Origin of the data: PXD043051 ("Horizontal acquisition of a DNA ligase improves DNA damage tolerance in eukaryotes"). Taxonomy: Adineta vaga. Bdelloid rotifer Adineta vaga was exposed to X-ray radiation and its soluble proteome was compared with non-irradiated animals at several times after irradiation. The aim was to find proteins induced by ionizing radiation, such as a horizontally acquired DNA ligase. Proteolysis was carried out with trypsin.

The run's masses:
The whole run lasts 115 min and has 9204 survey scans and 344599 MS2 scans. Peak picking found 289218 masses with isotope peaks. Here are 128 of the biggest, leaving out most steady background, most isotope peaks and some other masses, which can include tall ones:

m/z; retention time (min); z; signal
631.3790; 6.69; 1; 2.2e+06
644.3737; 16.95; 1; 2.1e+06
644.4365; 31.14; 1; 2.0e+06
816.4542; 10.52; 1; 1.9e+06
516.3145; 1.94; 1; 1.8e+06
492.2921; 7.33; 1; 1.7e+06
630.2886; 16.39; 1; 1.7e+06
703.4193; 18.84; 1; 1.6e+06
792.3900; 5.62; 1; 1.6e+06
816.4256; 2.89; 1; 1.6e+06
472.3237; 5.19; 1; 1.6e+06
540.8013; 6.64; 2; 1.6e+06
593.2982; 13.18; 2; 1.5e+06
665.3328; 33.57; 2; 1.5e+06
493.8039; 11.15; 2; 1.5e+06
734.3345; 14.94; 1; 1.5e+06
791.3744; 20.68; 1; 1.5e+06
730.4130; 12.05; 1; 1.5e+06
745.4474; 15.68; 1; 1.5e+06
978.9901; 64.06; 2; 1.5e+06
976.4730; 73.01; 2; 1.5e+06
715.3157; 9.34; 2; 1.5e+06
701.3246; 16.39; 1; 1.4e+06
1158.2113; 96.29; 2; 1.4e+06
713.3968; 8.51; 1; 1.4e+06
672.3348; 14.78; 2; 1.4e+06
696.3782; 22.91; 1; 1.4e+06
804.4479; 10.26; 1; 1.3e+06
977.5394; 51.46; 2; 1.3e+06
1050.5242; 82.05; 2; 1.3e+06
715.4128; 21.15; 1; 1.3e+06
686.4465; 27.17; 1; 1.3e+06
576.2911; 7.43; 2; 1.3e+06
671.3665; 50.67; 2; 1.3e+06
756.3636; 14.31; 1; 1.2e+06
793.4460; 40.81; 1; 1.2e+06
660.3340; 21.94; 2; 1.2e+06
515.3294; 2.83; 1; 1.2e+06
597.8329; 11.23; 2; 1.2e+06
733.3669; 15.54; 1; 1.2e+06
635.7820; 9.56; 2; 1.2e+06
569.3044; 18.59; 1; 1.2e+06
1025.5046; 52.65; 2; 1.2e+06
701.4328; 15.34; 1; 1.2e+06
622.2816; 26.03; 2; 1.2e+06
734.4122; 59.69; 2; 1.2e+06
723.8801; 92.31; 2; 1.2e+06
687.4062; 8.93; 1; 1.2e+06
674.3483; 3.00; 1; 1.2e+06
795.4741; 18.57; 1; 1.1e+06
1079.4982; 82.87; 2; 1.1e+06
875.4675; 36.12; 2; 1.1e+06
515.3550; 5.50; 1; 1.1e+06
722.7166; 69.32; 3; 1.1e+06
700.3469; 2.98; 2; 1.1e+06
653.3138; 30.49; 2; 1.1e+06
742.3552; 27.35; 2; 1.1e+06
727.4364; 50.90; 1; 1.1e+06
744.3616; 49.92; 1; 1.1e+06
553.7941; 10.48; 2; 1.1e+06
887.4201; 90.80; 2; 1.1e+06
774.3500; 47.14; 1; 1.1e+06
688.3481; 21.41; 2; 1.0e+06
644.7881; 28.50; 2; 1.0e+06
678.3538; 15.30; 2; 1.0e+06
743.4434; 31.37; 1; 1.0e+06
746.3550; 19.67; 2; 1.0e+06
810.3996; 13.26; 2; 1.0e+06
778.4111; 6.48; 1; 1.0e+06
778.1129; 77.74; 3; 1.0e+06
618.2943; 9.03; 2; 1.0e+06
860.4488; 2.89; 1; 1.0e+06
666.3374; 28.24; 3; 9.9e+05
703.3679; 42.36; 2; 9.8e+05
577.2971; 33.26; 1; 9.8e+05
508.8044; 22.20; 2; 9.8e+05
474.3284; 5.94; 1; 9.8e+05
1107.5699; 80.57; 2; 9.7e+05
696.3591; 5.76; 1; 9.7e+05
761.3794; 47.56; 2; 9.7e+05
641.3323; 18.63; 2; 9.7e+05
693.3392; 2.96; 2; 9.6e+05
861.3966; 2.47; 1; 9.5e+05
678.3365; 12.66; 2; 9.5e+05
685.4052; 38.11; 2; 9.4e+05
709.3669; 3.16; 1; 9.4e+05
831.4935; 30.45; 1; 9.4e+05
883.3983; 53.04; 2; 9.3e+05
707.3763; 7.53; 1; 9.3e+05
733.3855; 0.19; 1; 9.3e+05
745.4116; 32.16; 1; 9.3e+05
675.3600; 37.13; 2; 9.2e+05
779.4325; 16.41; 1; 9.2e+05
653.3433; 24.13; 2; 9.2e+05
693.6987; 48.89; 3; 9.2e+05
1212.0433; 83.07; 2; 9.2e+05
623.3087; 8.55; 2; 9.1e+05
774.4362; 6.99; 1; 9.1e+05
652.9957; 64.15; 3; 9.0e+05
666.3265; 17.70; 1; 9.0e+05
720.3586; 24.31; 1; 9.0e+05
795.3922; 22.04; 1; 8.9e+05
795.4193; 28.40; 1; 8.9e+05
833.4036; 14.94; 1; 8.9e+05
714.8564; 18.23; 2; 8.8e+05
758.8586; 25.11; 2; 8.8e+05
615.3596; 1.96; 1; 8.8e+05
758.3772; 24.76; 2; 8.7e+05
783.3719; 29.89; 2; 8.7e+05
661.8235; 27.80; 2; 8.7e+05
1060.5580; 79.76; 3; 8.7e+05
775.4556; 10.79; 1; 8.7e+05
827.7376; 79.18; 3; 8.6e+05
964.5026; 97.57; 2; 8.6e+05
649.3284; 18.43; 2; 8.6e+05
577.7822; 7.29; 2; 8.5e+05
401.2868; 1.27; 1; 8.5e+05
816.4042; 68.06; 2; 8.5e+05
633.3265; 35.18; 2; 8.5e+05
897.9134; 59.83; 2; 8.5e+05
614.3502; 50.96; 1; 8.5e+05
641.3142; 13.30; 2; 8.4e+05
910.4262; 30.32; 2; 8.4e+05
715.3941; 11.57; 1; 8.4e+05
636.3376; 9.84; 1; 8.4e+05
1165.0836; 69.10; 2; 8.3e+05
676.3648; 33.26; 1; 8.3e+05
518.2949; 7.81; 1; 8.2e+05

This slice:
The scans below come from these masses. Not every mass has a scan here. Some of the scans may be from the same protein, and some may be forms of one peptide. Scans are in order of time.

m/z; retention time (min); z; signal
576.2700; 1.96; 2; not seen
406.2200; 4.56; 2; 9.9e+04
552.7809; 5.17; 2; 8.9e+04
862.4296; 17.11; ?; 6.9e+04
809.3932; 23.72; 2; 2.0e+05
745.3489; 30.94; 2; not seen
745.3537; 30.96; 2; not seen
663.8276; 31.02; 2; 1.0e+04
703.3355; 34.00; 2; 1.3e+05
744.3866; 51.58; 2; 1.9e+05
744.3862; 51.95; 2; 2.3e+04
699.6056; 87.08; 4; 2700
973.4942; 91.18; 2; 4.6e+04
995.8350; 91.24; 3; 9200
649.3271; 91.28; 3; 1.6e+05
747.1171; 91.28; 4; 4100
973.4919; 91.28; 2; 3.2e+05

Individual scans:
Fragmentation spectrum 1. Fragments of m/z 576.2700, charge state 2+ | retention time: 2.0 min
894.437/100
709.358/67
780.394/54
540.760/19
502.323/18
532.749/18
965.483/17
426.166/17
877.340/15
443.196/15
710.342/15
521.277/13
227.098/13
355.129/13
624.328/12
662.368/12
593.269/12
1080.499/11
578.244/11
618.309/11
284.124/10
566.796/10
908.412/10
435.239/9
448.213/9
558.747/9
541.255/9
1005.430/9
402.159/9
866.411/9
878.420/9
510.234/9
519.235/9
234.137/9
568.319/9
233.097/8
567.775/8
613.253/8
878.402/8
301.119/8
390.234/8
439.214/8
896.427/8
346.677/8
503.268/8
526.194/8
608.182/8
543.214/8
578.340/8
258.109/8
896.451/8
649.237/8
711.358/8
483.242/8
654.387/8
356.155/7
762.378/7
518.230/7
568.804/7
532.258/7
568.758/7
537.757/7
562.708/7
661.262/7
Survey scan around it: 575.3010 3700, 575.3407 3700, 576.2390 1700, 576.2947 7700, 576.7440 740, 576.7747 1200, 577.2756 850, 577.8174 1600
Fragment annotation: 390.23 y3 +DKK; 521.28 y4 +M; 709.36 y6 +ST; 780.39 y7 +A; 894.44 y8 +N; 965.48 y9 +A; 483.24 y9^2; 1080.50 y10 +N(+0.98); 540.76 y10^2; 258.11 b3 +AN(+0.98)A; 443.20 b5 +NA; 877.34 b9; 1005.43 b10 +K; 503.27 y4-H2O; 762.38 y7-H2O; 439.21 y8-NH3^2; 355.13 b4-NH3; 426.17 b5-NH3; 613.25 b7-H2O; 233.10 int(TM)
Peptide candidates:
* AN(+0.98)ANASTMDKK, probability 0.99

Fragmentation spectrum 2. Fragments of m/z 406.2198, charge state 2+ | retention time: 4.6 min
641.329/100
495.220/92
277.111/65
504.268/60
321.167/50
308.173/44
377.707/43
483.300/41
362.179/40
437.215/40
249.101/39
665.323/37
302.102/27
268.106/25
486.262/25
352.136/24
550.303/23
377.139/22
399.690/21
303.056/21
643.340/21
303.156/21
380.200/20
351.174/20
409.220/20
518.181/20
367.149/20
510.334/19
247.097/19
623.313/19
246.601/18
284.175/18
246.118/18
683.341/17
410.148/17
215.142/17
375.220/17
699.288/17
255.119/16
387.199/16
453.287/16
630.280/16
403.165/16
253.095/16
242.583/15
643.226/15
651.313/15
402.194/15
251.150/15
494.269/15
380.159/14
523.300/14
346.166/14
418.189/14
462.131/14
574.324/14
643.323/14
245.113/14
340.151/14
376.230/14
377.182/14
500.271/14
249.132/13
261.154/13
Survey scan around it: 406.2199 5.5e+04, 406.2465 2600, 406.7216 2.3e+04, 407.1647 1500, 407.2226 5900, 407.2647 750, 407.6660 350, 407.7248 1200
Fragment annotation: 375.22 y3 +LDK; 504.27 y4 +E; 641.33 y5 +H; 321.17 y5^2; 377.71 y6^2 +I; 308.17 b3 +GIH; 437.22 b4 +E; 550.30 b5 +L; 665.32 b6 +D; 245.11 y2-NH3; 486.26 y4-H2O; 623.31 y5-H2O; 409.22 a4; 495.22 int(HELD)
Peptide candidates:
* GIHELDK, probability 0.98

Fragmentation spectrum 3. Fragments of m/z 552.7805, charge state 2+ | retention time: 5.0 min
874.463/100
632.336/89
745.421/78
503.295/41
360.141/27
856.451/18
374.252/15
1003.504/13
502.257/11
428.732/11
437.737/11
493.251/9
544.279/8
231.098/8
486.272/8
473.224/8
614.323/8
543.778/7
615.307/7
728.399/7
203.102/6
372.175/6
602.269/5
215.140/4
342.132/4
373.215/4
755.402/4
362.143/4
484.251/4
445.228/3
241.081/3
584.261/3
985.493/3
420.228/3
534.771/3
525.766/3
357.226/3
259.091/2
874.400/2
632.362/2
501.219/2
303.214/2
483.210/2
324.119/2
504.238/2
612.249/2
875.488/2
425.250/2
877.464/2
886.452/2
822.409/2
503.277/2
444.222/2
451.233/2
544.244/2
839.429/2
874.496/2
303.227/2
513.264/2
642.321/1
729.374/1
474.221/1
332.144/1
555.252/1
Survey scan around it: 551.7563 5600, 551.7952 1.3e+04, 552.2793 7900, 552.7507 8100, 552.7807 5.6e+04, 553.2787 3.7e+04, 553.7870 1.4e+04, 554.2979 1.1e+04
Fragment annotation: 303.21 y2 +KR; 374.25 y3 +A; 503.30 y4 +E; 632.34 y5 +E; 745.42 y6 +L; 373.22 y6^2; 874.46 y7 +E; 437.74 y7^2; 1003.50 y8 +E; 502.26 y8^2; 231.10 b2 +TE; 360.14 b3 +E; 473.22 b4 +L; 602.27 b5 +E; 357.23 y3-NH3; 486.27 y4-NH3; 614.32 y5-H2O; 615.31 y5-NH3; 728.40 y6-NH3; 856.45 y7-H2O; 428.73 y7-H2O^2; 985.49 y8-H2O; 493.25 y8-H2O^2; 342.13 b3-H2O; 584.26 b5-H2O; 203.10 a2; 332.14 a3; 445.23 a4; 543.78 precursor-H2O^2; 241.08 int(EE-H2O); 259.09 int(EE); 372.18 int(EEL); 501.22 int(EELE); 544.28 precursor-H2O^2 iso1
Peptide candidates:
* TEELEEAKR, probability 0.99

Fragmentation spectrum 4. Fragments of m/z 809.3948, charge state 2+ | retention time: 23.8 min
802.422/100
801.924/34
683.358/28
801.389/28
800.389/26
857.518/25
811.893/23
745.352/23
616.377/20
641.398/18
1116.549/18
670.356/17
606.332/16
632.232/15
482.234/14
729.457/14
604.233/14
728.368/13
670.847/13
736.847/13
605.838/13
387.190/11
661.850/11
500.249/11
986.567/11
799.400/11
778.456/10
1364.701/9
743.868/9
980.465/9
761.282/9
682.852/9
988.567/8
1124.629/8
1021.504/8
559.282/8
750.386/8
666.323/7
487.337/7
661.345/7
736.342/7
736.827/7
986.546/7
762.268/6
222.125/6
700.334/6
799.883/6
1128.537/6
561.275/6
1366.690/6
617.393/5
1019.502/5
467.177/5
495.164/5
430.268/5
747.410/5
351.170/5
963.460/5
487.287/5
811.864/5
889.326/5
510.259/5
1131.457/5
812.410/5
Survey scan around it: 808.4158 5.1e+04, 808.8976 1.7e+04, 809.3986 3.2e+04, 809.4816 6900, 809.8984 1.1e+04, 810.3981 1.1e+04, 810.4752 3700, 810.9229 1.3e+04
Fragment annotation: 487.34 y4; 616.38 y5 +E; 729.46 y6 +I; 857.52 y7 +Q; 986.57 y8 +E; 605.84 y10^2 +SH; 670.36 y11^2 +E; 495.16 b4; 632.23 b5 +H; 761.28 b6 +E; 889.33 b7 +Q; 1131.46 b9 +IE; 736.34 b12^2 +ALR; 661.35 y11-H2O^2; 661.85 y11-NH3^2; 467.18 a4; 604.23 a5; 800.39 precursor-H2O^2
Peptide candidates:
* YDESHEQIEALRK, probability 0.99

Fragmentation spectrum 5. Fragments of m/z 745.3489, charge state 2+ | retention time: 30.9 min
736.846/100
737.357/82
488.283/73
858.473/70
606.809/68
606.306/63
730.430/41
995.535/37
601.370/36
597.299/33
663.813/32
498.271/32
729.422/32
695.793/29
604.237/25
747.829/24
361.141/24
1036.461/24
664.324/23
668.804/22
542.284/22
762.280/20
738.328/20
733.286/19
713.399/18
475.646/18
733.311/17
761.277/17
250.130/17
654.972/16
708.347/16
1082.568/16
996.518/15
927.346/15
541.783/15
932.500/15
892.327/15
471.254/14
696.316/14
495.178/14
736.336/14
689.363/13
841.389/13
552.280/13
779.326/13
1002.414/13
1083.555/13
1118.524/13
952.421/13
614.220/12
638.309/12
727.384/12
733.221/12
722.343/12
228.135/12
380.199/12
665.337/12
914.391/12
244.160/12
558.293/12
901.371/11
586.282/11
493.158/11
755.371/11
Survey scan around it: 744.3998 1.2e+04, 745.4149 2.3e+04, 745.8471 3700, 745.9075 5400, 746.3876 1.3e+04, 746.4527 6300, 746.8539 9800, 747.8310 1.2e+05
Compared with scan 4, the neutral mass is about 128.09 Da lighter. The peaks in common include that scan's b6. Moved by the same mass, divided by the ion's charge: that scan's y5 to 488.28 (y4 here), y6 to 601.37 (y5 here), y7 to 729.42 (y6 here), y8 to 858.47 (y7 here), y10^2 to 541.78 (y9^2 here).
Fragment annotation: 488.28 y4; 601.37 y5 +I; 729.42 y6 +Q; 858.47 y7 +E; 995.54 y8 +H; 498.27 y8^2; 1082.57 y9 +S; 541.78 y9^2; 606.31 y10^2 +E; 663.81 y11^2 +D; 495.18 b4; 761.28 b6 +HE; 1002.41 b8 +QI; 471.25 y4-NH3; 597.30 y10-H2O^2; 614.22 b5-H2O; 733.29 a6; 736.34 precursor-H2O^2; 736.85 precursor-NH3^2; 606.81 y10^2 iso1
Peptide candidates:
* YDESHEQIEALR, probability 0.99

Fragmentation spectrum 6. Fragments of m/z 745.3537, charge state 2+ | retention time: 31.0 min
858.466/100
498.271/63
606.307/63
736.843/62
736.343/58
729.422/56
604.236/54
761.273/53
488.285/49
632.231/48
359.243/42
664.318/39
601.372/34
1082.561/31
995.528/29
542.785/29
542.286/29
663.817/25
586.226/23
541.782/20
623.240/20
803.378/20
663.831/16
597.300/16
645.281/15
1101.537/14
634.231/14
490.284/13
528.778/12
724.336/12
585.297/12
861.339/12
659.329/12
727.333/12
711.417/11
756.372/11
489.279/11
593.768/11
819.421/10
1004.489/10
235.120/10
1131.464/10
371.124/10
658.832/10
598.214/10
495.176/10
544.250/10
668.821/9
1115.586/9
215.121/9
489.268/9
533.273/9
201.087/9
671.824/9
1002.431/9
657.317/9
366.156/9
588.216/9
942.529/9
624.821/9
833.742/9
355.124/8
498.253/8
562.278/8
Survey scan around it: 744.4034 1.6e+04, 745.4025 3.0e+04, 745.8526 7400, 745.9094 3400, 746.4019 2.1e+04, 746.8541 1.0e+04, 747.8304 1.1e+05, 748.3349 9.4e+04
Same precursor as scan 5 and at about the same time. Recurring here: scan 5's y6, y7, y8, y8^2, y9, y9^2, y10^2 and y11^2.
Fragment annotation: 359.24 y3 +ALR; 488.29 y4 +E; 601.37 y5 +I; 729.42 y6 +Q; 858.47 y7 +E; 995.53 y8 +H; 498.27 y8^2; 1082.56 y9 +S; 541.78 y9^2; 606.31 y10^2 +E; 663.82 y11^2 +D; 495.18 b4; 632.23 b5 +H; 761.27 b6 +E; 1002.43 b8 +QI; 1131.46 b9 +E; 711.42 y6-H2O; 489.27 y8-H2O^2; 533.27 y9-NH3^2; 597.30 y10-H2O^2; 604.24 a5; 736.34 precursor-H2O^2; 736.84 precursor-NH3^2; 201.09 int(EA); 664.32 y11^2 iso1
Peptide candidates:
* YDESHEQIEALR, probability 0.99

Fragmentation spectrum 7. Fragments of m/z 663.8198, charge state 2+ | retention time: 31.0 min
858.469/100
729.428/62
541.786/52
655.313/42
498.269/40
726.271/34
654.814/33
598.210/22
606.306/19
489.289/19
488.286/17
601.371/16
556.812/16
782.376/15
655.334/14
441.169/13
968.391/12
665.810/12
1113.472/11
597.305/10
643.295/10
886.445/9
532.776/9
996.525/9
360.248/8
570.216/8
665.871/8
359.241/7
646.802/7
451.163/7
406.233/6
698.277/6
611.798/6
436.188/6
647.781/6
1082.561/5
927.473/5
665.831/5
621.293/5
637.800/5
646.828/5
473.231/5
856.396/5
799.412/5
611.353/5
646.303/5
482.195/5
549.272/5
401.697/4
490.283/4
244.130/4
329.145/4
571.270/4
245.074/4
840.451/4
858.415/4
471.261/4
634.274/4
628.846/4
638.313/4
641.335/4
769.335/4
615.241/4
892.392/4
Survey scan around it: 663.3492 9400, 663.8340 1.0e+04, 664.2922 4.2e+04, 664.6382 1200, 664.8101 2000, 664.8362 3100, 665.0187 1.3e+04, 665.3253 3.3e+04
Against scan 5, this peptide measures about 163.06 Da lighter. Shared peaks include scan 5's y4, y5, y6, y7, y8^2, y9, y9^2 and y10^2. Shifted by that mass: scan 5's b6 to 598.21 (b5 here).
Fragment annotation: 359.24 y3 +ALR; 488.29 y4 +E; 601.37 y5 +I; 729.43 y6 +Q; 858.47 y7 +E; 498.27 y8^2 +H; 1082.56 y9 +S; 541.79 y9^2; 606.31 y10^2 +E; 245.07 b2 +DE; 598.21 b5 +SHE; 726.27 b6 +Q; 968.39 b8 +IE; 471.26 y4-NH3; 840.45 y7-H2O; 532.78 y9-H2O^2; 597.31 y10-H2O^2; 451.16 b4-H2O; 570.22 a5; 698.28 a6; 654.81 precursor-H2O^2; 655.31 precursor-NH3^2
Peptide candidates:
* DESHEQIEALR, probability 0.99

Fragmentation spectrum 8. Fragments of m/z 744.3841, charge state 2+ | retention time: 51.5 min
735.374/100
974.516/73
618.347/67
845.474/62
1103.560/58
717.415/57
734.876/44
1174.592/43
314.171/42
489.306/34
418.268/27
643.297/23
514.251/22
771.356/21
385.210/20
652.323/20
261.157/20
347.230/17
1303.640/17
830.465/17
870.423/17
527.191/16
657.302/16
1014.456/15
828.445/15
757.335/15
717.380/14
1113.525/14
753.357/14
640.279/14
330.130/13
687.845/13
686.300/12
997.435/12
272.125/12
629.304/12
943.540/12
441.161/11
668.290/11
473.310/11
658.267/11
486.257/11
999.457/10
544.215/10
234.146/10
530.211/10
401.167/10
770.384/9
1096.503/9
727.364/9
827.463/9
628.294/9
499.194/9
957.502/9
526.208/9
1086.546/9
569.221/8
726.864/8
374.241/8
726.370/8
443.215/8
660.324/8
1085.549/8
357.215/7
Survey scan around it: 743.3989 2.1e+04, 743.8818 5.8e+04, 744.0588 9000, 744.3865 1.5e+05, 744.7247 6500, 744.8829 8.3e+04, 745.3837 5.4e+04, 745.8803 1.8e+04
Fragment annotation: 234.15 y2 +SK; 347.23 y3 +L; 418.27 y4 +A; 489.31 y5 +A; 618.35 y6 +E; 717.42 y7 +V; 845.47 y8 +Q; 974.52 y9 +E; 1103.56 y10 +E; 1174.59 y11 +A; 1303.64 y12 +E; 652.32 y12^2; 687.85 y13^2 +A; 314.17 b3 +LAE; 385.21 b4 +A; 514.25 b5 +E; 643.30 b6 +E; 771.36 b7 +Q; 870.42 b8 +V; 999.46 b9 +E; 827.46 y8-H2O; 828.45 y8-NH3; 957.50 y9-NH3; 1085.55 y10-H2O; 1086.55 y10-NH3; 357.22 a4; 486.26 a5; 735.37 precursor-H2O^2; 272.13 int(AEA); 330.13 int(EAE); 401.17 int(AEAE)
Peptide candidates:
* LAEAEEQVEAALSK, probability 0.99

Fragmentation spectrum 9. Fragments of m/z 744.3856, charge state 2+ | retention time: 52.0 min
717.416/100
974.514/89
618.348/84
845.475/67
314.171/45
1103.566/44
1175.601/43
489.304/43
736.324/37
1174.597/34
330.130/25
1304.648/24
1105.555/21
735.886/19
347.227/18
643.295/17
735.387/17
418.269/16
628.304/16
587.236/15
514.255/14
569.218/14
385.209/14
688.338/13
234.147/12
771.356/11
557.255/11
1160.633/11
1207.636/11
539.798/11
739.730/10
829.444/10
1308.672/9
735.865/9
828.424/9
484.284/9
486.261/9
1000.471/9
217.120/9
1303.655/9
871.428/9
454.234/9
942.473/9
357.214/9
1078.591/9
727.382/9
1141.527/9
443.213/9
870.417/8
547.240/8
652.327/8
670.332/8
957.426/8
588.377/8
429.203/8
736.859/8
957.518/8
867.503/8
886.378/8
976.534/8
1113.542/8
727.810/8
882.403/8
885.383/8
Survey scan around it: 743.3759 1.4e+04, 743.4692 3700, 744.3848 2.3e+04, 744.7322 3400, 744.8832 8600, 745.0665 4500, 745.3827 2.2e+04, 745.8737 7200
The same precursor as scan 8 and at about the same time. Shared peaks include scan 8's y6, y7, y8, y9, y10, y11, y12 and y12^2.
Fragment annotation: 234.15 y2 +SK; 347.23 y3 +L; 418.27 y4 +A; 489.30 y5 +A; 618.35 y6 +E; 717.42 y7 +V; 845.48 y8 +Q; 974.51 y9 +E; 1103.57 y10 +E; 1174.60 y11 +A; 1303.66 y12 +E; 652.33 y12^2; 314.17 b3 +LAE; 385.21 b4 +A; 514.26 b5 +E; 643.30 b6 +E; 771.36 b7 +Q; 870.42 b8 +V; 1141.53 b11 +EAA; 217.12 y2-NH3; 357.21 a4; 486.26 a5; 1113.54 a11; 735.39 precursor-H2O^2; 735.87 precursor-NH3^2; 330.13 int(EAE); 735.89 precursor-H2O^2 iso1; 871.43 b8 iso1; 1175.60 y11 iso1
Peptide candidates:
* LAEAEEQVEAALSK, probability 0.99

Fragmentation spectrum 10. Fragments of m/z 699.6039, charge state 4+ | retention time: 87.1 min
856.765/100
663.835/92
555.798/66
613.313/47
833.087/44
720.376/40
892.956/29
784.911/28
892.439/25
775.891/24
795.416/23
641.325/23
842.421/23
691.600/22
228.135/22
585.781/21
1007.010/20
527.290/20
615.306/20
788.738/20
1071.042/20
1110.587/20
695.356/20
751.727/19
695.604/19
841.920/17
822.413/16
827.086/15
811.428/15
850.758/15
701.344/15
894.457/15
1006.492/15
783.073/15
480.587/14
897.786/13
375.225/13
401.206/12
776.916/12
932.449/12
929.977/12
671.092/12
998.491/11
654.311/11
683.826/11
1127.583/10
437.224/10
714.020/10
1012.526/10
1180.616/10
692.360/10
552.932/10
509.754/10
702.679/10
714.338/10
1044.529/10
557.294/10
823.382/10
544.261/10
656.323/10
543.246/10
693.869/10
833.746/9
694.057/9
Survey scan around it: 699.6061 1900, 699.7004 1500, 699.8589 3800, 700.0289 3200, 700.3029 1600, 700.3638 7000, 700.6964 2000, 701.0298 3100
Fragment annotation: 375.23 y3 +LDK; 641.33 y5 +HE; 811.43 y7 +GI; 527.29 y9^2 +GK(+57.02); 1110.59 y10 +G; 555.80 y10^2; 613.31 y11^2 +D; 663.84 y12^2 +T; 720.38 y13^2 +L; 480.59 y13^3; 841.92 y15^2 +DQ; 892.44 y16^2 +T; 1006.49 y18^2 +DL; 751.73 y20^3 +IK; 833.09 y22^3 +DE; 856.77 y23^3 +A; 894.46 y24^3 +L; 671.09 y24^4; 228.14 b2 +NL; 543.25 b5 +ADE; 656.32 b6 +I; 1012.53 b9 +KDL; 557.29 b10^2 +T; 775.89 y14-NH3^2; 695.36 precursor-NH3^4; 695.60 precursor-NH3^4 iso1; 842.42 y15^2 iso1
Peptide candidates:
* NLADEIKDLTDQLTDGGK(+57.02)GIHELDK, probability 0.70
* something else, probability 0.30

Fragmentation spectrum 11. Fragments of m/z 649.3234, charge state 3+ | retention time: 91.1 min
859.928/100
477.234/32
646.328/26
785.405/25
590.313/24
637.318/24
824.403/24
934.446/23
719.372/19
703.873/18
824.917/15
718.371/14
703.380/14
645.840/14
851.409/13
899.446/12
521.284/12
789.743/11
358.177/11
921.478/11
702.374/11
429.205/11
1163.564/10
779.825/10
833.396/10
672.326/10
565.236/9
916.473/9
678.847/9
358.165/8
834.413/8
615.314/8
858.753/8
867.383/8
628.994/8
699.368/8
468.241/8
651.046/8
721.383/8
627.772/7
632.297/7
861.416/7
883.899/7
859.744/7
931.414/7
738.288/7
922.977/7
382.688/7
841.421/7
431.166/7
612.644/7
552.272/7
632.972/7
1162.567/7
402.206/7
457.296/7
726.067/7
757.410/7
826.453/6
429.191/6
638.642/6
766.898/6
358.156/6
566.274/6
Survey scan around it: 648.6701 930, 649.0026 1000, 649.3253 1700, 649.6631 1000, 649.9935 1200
Fragment annotation: 477.23 y5; 590.31 y6 +L; 718.37 y7 +Q; 833.40 y8 +D; 934.45 y9 +T; 1162.57 y11 +DL; 645.84 y12^2 +K; 702.37 y13^2 +I; 766.90 y14^2 +E; 824.40 y15^2 +D; 859.93 y16^2 +A; 916.47 y17^2 +L; 899.45 b8; 678.85 b12^2; 358.18 y4-H2O; 637.32 y12-NH3^2; 851.41 y16-NH3^2; 834.41 b15-H2O^2; 358.17 int(DEI)
Peptide candidates:
* NLADEIKDLTDQLTDGGK, probability 0.90

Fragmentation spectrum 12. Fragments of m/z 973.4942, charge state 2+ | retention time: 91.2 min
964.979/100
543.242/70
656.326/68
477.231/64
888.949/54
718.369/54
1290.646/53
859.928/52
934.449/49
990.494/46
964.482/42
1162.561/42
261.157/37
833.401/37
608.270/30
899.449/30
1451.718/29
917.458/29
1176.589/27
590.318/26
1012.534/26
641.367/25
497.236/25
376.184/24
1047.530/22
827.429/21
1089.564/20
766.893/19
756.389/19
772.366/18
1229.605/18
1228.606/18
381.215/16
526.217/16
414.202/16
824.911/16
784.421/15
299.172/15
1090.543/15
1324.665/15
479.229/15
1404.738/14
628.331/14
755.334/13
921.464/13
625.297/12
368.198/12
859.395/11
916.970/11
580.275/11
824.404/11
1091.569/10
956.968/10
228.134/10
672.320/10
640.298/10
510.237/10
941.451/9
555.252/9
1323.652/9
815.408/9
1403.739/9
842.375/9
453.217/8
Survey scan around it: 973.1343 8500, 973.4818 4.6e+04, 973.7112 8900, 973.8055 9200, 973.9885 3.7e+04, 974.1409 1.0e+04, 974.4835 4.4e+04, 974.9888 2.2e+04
Same neutral mass as scan 11, in a different charge state and at about the same time. Recurring here: scan 11's y6, y7, y8, y9, y11, y14^2, y15^2 and y16^2.
Fragment annotation: 261.16 y3 +GGK; 376.18 y4 +D; 477.23 y5 +T; 590.32 y6 +L; 718.37 y7 +Q; 833.40 y8 +D; 934.45 y9 +T; 1047.53 y10 +L; 1162.56 y11 +D; 1290.65 y12 +K; 1403.74 y13 +I; 766.89 y14^2 +E; 824.40 y15^2 +D; 859.93 y16^2 +A; 228.13 b2 +NL; 299.17 b3 +A; 414.20 b4 +D; 543.24 b5 +E; 656.33 b6 +I; 784.42 b7 +K; 899.45 b8 +D; 1012.53 b9 +L; 1228.61 b11 +TD; 815.41 y15-H2O^2; 526.22 b5-NH3; 628.33 a6; 964.48 precursor-H2O^2; 964.98 precursor-NH3^2; 824.91 y15^2 iso1; 1229.61 b11 iso1; 1404.74 y13 iso1
Peptide candidates:
* NLADEIKDLTDQLTDGGK, probability 0.99
Probable second peptide in the scan: NGPVEGAFSVYADFLAYK, charge 2, m/z 974.48; its peaks: 381.22 y3; 497.24 b5; 625.30 b7; 641.37 y5; 756.39 y6; 772.37 b8; 827.43 y7; 859.40 b9; 990.49 y8; 1089.56 y9; 1176.59 y10; 1451.72 y13

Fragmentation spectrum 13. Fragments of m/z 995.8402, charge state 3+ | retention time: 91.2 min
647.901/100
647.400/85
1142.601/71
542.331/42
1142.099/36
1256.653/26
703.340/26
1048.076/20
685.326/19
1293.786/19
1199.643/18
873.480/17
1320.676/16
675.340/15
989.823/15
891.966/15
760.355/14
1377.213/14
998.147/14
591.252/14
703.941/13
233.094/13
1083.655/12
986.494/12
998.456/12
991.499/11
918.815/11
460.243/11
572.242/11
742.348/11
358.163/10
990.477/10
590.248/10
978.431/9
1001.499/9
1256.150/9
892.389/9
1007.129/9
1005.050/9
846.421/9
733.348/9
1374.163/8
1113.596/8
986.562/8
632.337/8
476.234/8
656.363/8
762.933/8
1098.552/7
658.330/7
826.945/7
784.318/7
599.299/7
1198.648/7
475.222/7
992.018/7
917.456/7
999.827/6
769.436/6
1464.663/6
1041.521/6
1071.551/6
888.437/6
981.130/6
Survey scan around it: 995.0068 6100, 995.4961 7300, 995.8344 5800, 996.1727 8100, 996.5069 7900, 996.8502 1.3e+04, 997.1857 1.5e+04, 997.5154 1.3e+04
Fragment annotation: 476.23 y4; 846.42 y7 +LEQ; 917.46 y8 +A; 826.95 b14^2; 991.50 b17^2 +EAE; 358.16 y6-H2O^2; 989.82 precursor-H2O^3
Peptide candidates:
* RAELEKEEIQLALEEAESALEQEEAK, probability 0.60
* something else, probability 0.40

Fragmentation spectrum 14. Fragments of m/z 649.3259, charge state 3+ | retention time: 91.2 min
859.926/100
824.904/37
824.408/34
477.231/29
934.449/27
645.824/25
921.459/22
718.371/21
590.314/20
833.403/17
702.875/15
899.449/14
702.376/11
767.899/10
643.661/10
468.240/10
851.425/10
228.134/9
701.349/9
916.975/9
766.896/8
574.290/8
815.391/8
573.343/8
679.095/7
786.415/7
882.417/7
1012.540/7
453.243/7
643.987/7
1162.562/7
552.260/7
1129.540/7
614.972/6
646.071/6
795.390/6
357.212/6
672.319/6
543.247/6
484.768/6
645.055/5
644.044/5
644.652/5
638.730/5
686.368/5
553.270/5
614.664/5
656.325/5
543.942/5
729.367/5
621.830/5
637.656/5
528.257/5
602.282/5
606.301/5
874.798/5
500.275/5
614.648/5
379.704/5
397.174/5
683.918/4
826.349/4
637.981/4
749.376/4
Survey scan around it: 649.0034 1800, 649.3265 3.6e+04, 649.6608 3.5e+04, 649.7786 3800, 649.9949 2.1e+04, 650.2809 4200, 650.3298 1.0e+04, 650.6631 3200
The same precursor as scan 11 and at about the same time. Shared peaks include scan 11's y7, y8, y9, y11, y13^2, y14^2, y15^2 and y16^2.
Fragment annotation: 477.23 y5; 590.31 y6 +L; 718.37 y7 +Q; 833.40 y8 +D; 934.45 y9 +T; 1162.56 y11 +DL; 645.82 y12^2 +K; 702.38 y13^2 +I; 766.90 y14^2 +E; 824.41 y15^2 +D; 859.93 y16^2 +A; 228.13 b2 +NL; 543.25 b5 +ADE; 656.33 b6 +I; 899.45 b8 +KD; 1012.54 b9 +L; 701.35 y7-NH3; 815.39 y8-H2O; 397.17 b4-NH3; 882.42 b8-NH3; 606.30 b11-NH3^2; 643.66 precursor-NH3^3; 357.21 int(IKD); 702.88 y13^2 iso1; 824.90 y15^2 iso1
Peptide candidates:
* NLADEIKDLTDQLTDGGK, probability 0.99

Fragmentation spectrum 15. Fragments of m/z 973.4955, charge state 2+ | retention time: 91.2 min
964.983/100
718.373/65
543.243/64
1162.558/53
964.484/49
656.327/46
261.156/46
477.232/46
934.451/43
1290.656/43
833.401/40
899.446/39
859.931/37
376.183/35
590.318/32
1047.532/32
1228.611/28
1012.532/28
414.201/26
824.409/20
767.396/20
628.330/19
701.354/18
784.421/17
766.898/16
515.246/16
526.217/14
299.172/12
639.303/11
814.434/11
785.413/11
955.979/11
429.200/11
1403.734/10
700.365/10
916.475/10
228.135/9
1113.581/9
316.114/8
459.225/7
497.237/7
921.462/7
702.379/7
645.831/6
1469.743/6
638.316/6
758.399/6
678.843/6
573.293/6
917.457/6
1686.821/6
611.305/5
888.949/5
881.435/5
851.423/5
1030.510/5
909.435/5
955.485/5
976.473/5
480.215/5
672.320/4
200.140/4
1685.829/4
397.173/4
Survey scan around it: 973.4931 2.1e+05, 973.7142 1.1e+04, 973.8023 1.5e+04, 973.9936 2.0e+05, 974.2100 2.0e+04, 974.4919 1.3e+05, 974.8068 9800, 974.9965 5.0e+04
The same precursor as scan 12 and at about the same time. Shared peaks include that scan's y9, y10, y11, y12, y13, y14^2, y15^2 and y16^2.
Fragment annotation: 261.16 y3 +GGK; 376.18 y4 +D; 477.23 y5 +T; 590.32 y6 +L; 718.37 y7 +Q; 833.40 y8 +D; 934.45 y9 +T; 1047.53 y10 +L; 1162.56 y11 +D; 1290.66 y12 +K; 645.83 y12^2; 1403.73 y13 +I; 702.38 y13^2; 766.90 y14^2 +E; 824.41 y15^2 +D; 859.93 y16^2 +A; 916.48 y17^2 +L; 228.14 b2 +NL; 299.17 b3 +A; 414.20 b4 +D; 543.24 b5 +E; 656.33 b6 +I; 784.42 b7 +K; 899.45 b8 +D; 1012.53 b9 +L; 1113.58 b10 +T; 1228.61 b11 +D; 678.84 b12^2 +Q; 1469.74 b13 +L; 1685.83 b15 +TD; 459.23 y5-H2O; 573.29 y6-NH3; 700.37 y7-H2O; 701.35 y7-NH3; 1030.51 y10-NH3; 851.42 y16-NH3^2; 397.17 b4-NH3; 526.22 b5-NH3; 638.32 b6-H2O; 639.30 b6-NH3; 767.40 b7-NH3; 881.44 b8-H2O; 200.14 a2; 515.25 a5; 628.33 a6; 964.48 precursor-H2O^2; 964.98 precursor-NH3^2; 316.11 int(ADE); 429.20 int(LADE); 1686.82 b15 iso1
Peptide candidates:
* NLADEIKDLTDQLTDGGK, probability 0.99

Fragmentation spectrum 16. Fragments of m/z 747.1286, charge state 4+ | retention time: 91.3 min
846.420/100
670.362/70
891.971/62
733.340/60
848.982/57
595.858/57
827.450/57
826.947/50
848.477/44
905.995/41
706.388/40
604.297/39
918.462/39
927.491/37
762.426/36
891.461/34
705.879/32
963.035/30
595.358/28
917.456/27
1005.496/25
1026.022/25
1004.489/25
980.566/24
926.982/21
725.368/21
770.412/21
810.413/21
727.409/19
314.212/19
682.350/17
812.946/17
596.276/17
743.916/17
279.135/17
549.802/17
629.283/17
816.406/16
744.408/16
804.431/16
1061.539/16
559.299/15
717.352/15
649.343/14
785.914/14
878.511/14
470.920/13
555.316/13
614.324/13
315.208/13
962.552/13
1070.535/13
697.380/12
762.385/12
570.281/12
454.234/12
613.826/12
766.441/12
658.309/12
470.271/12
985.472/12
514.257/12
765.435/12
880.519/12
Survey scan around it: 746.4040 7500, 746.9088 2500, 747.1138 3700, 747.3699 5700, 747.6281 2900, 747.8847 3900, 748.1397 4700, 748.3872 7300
Fragment annotation: 604.30 y5; 733.34 y6 +E; 846.42 y7 +L; 917.46 y8 +A; 1004.49 y9 +S; 470.27 b4; 727.41 b6 +EK; 549.80 b9^2 +EEI; 613.83 b10^2 +Q; 670.36 b11^2 +L; 705.88 b12^2 +A; 470.92 b12^3; 762.43 b13^2 +L; 826.95 b14^2 +E; 891.46 b15^2 +E; 926.98 b16^2 +A; 1070.54 b19^2 +ESA; 658.31 y12-H2O^2; 697.38 b12-NH3^2; 918.46 b16-NH3^2; 1026.02 b18-H2O^2; 1061.54 b19-H2O^2; 614.32 b10^2 iso1; 827.45 b14^2 iso1; 891.97 b15^2 iso1; 927.49 b16^2 iso1; 1005.50 y9 iso1
Peptide candidates:
* RAELEKEEIQLALEEAESALEQEEAK, probability 0.99

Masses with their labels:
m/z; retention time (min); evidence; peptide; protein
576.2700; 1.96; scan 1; AN(+0.98)ANASTMDKK; Myosin heavy chain (A0A815FLX4)
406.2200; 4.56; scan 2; GIHELDK; Myosin heavy chain (A0A815FLX4)
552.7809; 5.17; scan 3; TEELEEAKR; Myosin heavy chain (A0A815FLX4)
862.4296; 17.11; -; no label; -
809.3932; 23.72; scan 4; YDESHEQIEALRK; Myosin heavy chain (A0A815FLX4)
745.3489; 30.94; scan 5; YDESHEQIEALR; Myosin heavy chain (A0A815FLX4)
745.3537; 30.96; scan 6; YDESHEQIEALR; Myosin heavy chain (A0A815FLX4)
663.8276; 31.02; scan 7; DESHEQIEALR; Myosin heavy chain (A0A815FLX4)
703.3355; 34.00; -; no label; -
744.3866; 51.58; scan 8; LAEAEEQVEAALSK; Myosin heavy chain (A0A815FLX4)
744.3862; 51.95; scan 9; LAEAEEQVEAALSK; Myosin heavy chain (A0A815FLX4)
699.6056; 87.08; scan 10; NLADEIKDLTDQLTDGGK(+57.02)GIHELDK (uncertain); Myosin heavy chain (A0A815FLX4), if the peptide is right
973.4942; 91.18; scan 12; NLADEIKDLTDQLTDGGK; Myosin heavy chain (A0A815FLX4)
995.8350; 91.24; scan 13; RAELEKEEIQLALEEAESALEQEEAK (uncertain); Myosin heavy chain (A0A815FLX4), if the peptide is right
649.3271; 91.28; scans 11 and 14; NLADEIKDLTDQLTDGGK; Myosin heavy chain (A0A815FLX4)
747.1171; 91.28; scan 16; RAELEKEEIQLALEEAESALEQEEAK; Myosin heavy chain (A0A815FLX4)
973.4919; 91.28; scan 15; NLADEIKDLTDQLTDGGK; Myosin heavy chain (A0A815FLX4)

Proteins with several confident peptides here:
- Scans 1, 2, 3, 4, 5, 6, 7, 8, 9, 11, 12, 14, 15 and 16: 9 peptides of Myosin heavy chain (EDS130_LOCUS32064, A0A815FLX4, Adineta ricciae). These scans cover residues 1382-1390, 1396-1409, 1434-1444, 1487-1499, 1503-1527 and 1531-1556 of its 1957 residues. Scans 10 and 13 may belong here too.